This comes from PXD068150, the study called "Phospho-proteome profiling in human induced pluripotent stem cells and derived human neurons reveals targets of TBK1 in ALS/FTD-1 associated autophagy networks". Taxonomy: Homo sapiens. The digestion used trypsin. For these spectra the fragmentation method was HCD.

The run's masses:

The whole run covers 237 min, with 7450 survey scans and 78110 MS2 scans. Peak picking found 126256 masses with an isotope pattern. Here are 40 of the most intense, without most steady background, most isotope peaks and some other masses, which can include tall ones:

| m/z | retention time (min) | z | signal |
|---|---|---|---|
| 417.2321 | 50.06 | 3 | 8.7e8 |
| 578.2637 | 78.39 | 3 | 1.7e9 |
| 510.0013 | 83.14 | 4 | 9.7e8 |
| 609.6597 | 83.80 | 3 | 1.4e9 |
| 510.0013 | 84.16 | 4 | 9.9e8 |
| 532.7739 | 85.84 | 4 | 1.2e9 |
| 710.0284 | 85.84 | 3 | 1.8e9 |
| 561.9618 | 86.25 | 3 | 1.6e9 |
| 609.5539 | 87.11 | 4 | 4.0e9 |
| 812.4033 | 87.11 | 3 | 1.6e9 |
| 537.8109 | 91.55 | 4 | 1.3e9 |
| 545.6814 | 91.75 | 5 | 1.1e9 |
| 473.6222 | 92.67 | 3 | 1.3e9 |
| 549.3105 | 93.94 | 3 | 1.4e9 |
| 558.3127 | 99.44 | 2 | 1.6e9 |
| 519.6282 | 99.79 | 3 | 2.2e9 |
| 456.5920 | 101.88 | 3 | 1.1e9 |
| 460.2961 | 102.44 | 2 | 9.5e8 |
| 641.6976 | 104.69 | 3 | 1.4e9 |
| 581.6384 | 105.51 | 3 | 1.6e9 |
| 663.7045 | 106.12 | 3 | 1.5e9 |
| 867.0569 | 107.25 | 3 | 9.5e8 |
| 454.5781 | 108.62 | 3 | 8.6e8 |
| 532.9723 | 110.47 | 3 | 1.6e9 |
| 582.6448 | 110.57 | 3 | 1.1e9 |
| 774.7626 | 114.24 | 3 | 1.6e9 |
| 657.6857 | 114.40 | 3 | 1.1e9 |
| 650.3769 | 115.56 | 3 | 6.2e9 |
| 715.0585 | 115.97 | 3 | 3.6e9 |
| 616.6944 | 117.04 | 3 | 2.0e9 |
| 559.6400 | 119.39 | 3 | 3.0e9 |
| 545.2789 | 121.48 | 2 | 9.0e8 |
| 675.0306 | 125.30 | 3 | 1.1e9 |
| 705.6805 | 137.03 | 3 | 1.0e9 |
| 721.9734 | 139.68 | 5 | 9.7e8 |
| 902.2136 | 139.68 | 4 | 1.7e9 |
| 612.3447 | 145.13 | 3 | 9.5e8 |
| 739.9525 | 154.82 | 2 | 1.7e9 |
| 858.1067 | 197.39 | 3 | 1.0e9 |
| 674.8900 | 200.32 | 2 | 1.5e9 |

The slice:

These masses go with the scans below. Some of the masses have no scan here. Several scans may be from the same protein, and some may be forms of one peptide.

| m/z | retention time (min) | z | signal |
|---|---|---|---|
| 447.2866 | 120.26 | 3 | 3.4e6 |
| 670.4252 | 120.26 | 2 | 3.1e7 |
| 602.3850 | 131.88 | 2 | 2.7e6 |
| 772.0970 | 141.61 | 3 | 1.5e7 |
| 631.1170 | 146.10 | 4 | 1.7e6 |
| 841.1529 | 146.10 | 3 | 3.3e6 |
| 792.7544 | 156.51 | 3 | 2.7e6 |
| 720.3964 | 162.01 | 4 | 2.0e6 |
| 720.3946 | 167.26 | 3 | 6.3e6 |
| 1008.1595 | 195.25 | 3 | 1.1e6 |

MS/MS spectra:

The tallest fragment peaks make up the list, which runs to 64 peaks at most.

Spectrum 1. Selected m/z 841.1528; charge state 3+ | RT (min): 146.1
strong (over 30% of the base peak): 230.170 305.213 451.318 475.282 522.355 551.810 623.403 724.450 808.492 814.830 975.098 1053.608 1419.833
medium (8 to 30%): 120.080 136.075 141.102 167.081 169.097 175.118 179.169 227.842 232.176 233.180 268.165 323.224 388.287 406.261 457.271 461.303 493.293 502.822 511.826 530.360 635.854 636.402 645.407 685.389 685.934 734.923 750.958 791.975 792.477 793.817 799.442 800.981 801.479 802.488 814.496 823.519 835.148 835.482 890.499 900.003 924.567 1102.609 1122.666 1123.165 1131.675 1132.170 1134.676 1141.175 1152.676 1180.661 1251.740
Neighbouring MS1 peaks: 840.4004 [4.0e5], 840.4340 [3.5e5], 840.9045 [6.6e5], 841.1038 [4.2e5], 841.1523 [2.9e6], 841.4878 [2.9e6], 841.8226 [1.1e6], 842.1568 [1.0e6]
Fragment assignments: 141.102 = int. PA-CO, 169.097 = int. PA, 268.165 = int. PAV, 305.213 = tag ion, 406.261 = b1, 451.318 = y1, 475.282 = b2-H3PO4, 502.822 = b4-H3PO4++, 522.355 = y2, 530.360 = int. PK(+304.21), 551.810 = b4++, 623.403 = y3, 635.854 = b6++, 636.402 = b7-H3PO4++, 685.389 = b7++, 685.934 = b8-H3PO4++, 724.450 = y4, 734.923 = b8++, 799.442 = b9++, 800.981 = b10-H3PO4++, 801.479 = b10-H3PO4++ isotope, 808.492 = precursor-H3PO4+++, 823.519 = y5, 835.148 = precursor-H2O+++, 835.482 = precursor-NH3+++, 890.499 = b11-H2O++, 924.567 = y6, 975.098 = y13++, 1053.608 = y7, 1102.609 = b4, 1134.676 = y8-H2O, 1152.676 = y8, 1251.740 = y9, 1419.833 = y11
Proposed peptides:
- (+304.21)-TS(+79.97)PK(+304.21)PAVVETVTTAK(+304.21) - high
From: Methionine--tRNA ligase, cytoplasmic (MARS1, P56192)

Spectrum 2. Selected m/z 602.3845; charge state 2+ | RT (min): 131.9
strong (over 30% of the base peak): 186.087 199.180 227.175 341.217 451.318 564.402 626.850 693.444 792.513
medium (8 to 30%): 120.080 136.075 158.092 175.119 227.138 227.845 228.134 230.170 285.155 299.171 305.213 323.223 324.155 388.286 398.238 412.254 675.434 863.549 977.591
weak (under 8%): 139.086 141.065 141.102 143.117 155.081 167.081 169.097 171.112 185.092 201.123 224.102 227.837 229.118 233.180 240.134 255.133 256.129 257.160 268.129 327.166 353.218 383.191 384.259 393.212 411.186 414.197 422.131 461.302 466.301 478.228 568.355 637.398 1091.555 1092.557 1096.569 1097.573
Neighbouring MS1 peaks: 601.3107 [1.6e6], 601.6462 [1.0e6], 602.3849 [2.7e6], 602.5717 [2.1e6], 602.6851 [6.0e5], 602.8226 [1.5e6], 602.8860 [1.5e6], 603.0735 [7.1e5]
Fragment assignments: 143.117 = int. AV-CO, 158.092 = int. NA-CO, 171.112 = int. AV, 186.087 = int. NA, 199.180 = a2, 201.123 = int. VE-CO, 227.175 = b2, 228.134 = int. IN, 229.118 = int. VE, 285.155 = int. NAV, 299.171 = int. INA, 305.213 = tag ion, 341.217 = b3, 384.259 = a4, 398.238 = int. INAV, 412.254 = b4, 414.197 = int. NAVE, 451.318 = y1, 564.402 = y2, 675.434 = y3-H2O, 693.444 = y3, 792.513 = y4, 863.549 = y5, 977.591 = y6
Proposed peptides:
- LINAVELK(+304.21) - high
From: Methionine--tRNA ligase, cytoplasmic (MARS1, P56192)

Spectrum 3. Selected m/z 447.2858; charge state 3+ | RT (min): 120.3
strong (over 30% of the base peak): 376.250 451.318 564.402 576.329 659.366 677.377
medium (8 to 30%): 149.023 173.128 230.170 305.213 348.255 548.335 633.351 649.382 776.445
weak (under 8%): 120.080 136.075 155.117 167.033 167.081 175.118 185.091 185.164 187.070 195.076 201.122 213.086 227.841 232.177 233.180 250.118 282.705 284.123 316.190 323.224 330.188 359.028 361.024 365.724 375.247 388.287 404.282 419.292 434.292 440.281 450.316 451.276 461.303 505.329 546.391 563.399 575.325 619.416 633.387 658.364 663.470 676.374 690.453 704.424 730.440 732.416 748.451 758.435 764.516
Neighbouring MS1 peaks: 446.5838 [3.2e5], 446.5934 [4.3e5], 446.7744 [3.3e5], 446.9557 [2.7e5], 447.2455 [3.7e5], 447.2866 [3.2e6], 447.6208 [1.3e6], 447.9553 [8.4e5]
Fragment assignments: 173.128 = int. TV-CO, 201.122 = int. TV, 282.705 = y2++, 305.213 = tag ion, 348.255 = a1, 376.250 = b1, 419.292 = a2, 434.292 = y1-NH3, 451.318 = y1, 546.391 = y2-H2O, 548.335 = a3, 564.402 = y2, 576.329 = b3, 649.382 = a4, 659.366 = b4-H2O, 663.470 = y3, 677.377 = b4, 748.451 = a5, 758.435 = b5-H2O, 764.516 = y4, 776.445 = b5
Proposed peptides:
- (+304.21)-AAETVLK(+304.21) - fairly high
From: Methionine--tRNA ligase, cytoplasmic (MARS1, P56192)

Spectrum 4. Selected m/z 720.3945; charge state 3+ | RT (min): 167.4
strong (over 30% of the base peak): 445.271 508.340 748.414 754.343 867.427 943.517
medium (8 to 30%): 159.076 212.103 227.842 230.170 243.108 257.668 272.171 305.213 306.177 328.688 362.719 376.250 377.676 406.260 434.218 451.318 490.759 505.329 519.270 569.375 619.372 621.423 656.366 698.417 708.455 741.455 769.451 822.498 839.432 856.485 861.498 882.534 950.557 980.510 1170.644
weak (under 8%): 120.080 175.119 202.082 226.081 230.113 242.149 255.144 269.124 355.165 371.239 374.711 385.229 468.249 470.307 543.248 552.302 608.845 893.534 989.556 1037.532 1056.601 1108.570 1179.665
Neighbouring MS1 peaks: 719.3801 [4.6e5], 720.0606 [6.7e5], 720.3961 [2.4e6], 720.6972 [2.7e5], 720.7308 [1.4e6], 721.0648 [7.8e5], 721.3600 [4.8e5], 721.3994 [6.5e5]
Fragment assignments: 159.076 = int. TG, 202.082 = int. NS, 212.103 = int. PN, 230.113 = int. GAT, 242.149 = int. IGA, 243.108 = int. GAN, 305.213 = tag ion, 376.250 = b1, 445.271 = b2-H3PO4, 451.318 = y1, 508.340 = y2, 543.248 = b2, 621.423 = y3, 656.366 = b4-H3PO4, 708.455 = y4, 754.343 = b4, 769.451 = b5-H3PO4, 822.498 = y5, 839.432 = a5, 867.427 = b5, 882.534 = b6-H3PO4, 893.534 = y6, 950.557 = y7, 980.510 = b6, 1037.532 = b7, 1108.570 = b8, 1179.665 = y10
Proposed peptides:
- (+304.21)-AS(+79.97)PNLIGATGANSLGK(+304.21) - high
From: Myocyte-specific enhancer factor 2A (MEF2A, Q02078)

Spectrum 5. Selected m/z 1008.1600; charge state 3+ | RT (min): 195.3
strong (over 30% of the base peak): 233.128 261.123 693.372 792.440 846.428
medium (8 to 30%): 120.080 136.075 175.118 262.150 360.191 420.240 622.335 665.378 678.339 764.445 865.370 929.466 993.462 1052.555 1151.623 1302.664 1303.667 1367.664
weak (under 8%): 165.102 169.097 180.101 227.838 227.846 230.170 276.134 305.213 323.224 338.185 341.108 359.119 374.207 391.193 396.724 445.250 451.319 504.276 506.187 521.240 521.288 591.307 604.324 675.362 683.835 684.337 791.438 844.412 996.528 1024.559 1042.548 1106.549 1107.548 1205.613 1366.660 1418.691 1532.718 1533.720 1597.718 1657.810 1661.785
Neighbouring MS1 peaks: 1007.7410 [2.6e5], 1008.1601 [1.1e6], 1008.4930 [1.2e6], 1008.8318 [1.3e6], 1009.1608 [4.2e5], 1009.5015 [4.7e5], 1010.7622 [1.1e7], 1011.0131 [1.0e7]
Fragment assignments: 120.080 = immonium F, 136.075 = immonium Y, 169.097 = int. PA, 175.118 = y1, 233.128 = int. PY-CO, 261.123 = int. PY, 262.150 = y2, 276.134 = int. FQ, 305.213 = tag ion, 359.119 = int. QDD, 360.191 = int. VPY, 374.207 = int. PYL, 391.193 = y3, 420.240 = b1, 504.276 = y4, 506.187 = int. FQDD, 521.240 = int. PYLM(+15.99), 521.288 = b2, 591.307 = y5, 604.324 = b3-H2O, 622.335 = b3, 665.378 = a4, 675.362 = b4-H2O, 678.339 = y6, 683.835 = y12++, 684.337 = y12++ isotope, 693.372 = b4, 764.445 = a5, 792.440 = b5, 846.428 = y8, 929.466 = y9-CH4SO, 993.462 = y9, 1024.559 = a7, 1042.548 = y10-CH4SO, 1052.555 = b7, 1106.549 = y10, 1107.548 = y10 isotope, 1151.623 = b8, 1205.613 = y11-CH4SO, 1302.664 = y12-CH4SO, 1303.667 = y12-CH4SO isotope, 1366.660 = y12, 1367.664 = y12 isotope, 1532.718 = y14-CH4SO, 1533.720 = y14-CH4SO isotope
Proposed peptides:
- (+304.21)-DTTAVPYVFQDDPYLM(+15.99)PASSLESR - high
From: Small ribosomal subunit protein mS39 (PTCD3, Q96EY7)

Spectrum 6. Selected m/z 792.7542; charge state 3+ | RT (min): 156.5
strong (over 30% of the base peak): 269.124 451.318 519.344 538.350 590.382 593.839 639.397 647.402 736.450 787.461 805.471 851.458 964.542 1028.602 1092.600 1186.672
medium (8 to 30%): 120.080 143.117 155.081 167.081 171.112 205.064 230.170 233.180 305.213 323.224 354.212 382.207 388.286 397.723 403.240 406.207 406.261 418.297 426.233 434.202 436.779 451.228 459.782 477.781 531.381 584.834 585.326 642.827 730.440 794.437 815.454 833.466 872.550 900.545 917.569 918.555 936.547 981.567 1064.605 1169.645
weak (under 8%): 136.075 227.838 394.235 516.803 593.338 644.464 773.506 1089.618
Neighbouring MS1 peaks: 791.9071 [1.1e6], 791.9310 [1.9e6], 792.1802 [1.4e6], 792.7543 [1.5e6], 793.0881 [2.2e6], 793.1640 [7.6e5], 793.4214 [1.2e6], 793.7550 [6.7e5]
Fragment assignments: 143.117 = int. GL-CO, 155.081 = int. PG, 171.112 = int. GL, 205.064 = int. GM(+15.99), 269.124 = int. PGN, 305.213 = tag ion, 382.207 = int. PGNI, 403.240 = y5-H3PO4++, 406.261 = b1, 451.318 = y1, 459.782 = y6-H3PO4++, 516.803 = y7-H3PO4++, 519.344 = b2, 538.350 = y2, 590.382 = b3, 593.839 = y9-H3PO4++, 639.397 = y3, 642.827 = y9++, 647.402 = b4, 730.440 = b5-CH4SO, 736.450 = y4, 787.461 = b6-CH4SO, 794.437 = b5, 805.471 = y5-H3PO4, 851.458 = b6, 900.545 = b7-CH4SO, 918.555 = y6-H3PO4, 936.547 = a7, 964.542 = b7, 1028.602 = b8-CH4SO, 1064.605 = a8, 1089.618 = y8-H3PO4, 1092.600 = b8, 1186.672 = y9-H3PO4
Proposed peptides:
- (+304.21)-TLAGM(+15.99)GLQPGNIS(+79.97)PTSK(+304.21) - high
From: Protein kinase C eta type (PRKCH, P24723)

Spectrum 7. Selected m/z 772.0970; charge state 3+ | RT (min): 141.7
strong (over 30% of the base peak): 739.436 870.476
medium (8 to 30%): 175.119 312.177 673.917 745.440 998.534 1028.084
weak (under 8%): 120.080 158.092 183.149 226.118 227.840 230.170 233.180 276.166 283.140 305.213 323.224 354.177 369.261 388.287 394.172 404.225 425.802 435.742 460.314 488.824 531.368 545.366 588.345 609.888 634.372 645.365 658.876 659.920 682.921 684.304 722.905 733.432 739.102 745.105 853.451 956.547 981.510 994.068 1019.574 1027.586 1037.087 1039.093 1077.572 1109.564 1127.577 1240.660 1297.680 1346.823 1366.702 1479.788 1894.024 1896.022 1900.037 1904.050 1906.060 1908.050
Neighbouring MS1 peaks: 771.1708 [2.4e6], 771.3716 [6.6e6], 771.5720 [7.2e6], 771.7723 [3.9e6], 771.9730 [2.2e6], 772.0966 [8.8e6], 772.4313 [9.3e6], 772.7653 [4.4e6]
Fragment assignments: 158.092 = y1-NH3, 175.119 = y1, 226.118 = int. QP, 276.166 = y2, 283.140 = int. PQG, 305.213 = tag ion, 354.177 = int. QPQ, 369.261 = b1++, 404.225 = y3, 425.802 = b2++, 435.742 = y8++, 460.314 = b3-H3PO4++, 488.824 = b4-H3PO4++, 545.366 = b5-H3PO4++, 588.345 = y5, 609.888 = b6-H3PO4++, 645.365 = y6, 658.876 = b6++, 673.917 = b7-H3PO4++, 722.905 = b7++, 739.436 = precursor-H3PO4+++, 853.451 = y8-NH3, 870.476 = y8, 981.510 = y9-NH3, 998.534 = y9, 1109.564 = y10-H2O, 1127.577 = y10, 1240.660 = y11, 1297.680 = y12, 1346.823 = b7-H3PO4, 1366.702 = y13-H3PO4, 1479.788 = y14-H3PO4, 1894.024 = b12-NH3
Proposed peptides:
- (+304.21)-K(+304.21)LS(+79.97)GLEQPQGALQTR - high
From: WD repeat-containing protein 74 (WDR74, Q6RFH5)

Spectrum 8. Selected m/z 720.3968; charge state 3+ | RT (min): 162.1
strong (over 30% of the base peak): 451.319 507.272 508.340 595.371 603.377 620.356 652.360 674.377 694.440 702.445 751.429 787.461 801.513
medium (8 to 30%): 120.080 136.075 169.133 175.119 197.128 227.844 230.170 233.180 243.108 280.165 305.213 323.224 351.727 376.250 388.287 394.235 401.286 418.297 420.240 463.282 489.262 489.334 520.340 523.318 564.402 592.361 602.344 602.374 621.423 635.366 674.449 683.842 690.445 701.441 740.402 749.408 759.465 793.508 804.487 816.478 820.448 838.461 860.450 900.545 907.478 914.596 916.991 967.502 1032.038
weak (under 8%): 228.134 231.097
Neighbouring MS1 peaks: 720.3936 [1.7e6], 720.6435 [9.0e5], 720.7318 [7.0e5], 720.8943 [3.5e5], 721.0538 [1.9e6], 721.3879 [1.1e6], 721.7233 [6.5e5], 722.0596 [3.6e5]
Same precursor as scan 4, but 5 min earlier. A modification may sit on another residue here, which would move the fragments between the two sites. Recurring here: that scan's b1, y1, y2 and y3.
Fragment assignments: 243.108 = int. GAN, 305.213 = tag ion, 376.250 = b1, 451.319 = y1, 463.282 = b2, 508.340 = y2, 621.423 = y3, 674.377 = b4, 690.445 = y4-H3PO4, 751.429 = y13-H3PO4++, 759.465 = a5, 787.461 = b5, 804.487 = y5-H3PO4, 900.545 = b6
Proposed peptides:
- (+304.21)-ASPNLIGATGANS(+79.97)LGK(+304.21) - fairly high
- (+304.21)-ASPNLIGAT(+79.97)GANSLGK(+304.21) - very low
From: Myocyte-specific enhancer factor 2A (MEF2A, Q02078)

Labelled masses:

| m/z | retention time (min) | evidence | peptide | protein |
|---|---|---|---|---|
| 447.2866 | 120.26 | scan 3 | (+304.21)-AAETVLK(+304.21) | MARS1 |
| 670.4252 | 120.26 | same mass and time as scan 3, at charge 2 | (+304.21)-AAETVLK(+304.21) | MARS1 |
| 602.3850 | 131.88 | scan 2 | LINAVELK(+304.21) | MARS1 |
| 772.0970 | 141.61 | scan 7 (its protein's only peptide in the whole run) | (+304.21)-K(+304.21)LS(+79.97)GLEQPQGALQTR | WDR74 (rests on one peptide) |
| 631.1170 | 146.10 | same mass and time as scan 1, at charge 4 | (+304.21)-TS(+79.97)PK(+304.21)PAVVETVTTAK(+304.21) | MARS1 |
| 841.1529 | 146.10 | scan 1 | (+304.21)-TS(+79.97)PK(+304.21)PAVVETVTTAK(+304.21) | MARS1 |
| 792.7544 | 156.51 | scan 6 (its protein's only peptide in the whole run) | (+304.21)-TLAGM(+15.99)GLQPGNIS(+79.97)PTSK(+304.21) | PRKCH (rests on one peptide) |
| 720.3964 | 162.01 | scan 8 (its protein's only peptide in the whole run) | (+304.21)-ASPNLIGATGANS(+79.97)LGK(+304.21) (site uncertain) | MEF2A (rests on one peptide) |
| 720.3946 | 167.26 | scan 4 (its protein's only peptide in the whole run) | (+304.21)-AS(+79.97)PNLIGATGANSLGK(+304.21) | MEF2A (rests on one peptide) |
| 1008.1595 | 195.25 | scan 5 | (+304.21)-DTTAVPYVFQDDPYLM(+15.99)PASSLESR | PTCD3 |

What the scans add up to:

- Scans 1, 2 and 3: 3 peptides of Methionine--tRNA ligase, cytoplasmic (MARS1, P56192). These scans cover residues 185-191, 424-431 and 824-838 of its 900 residues.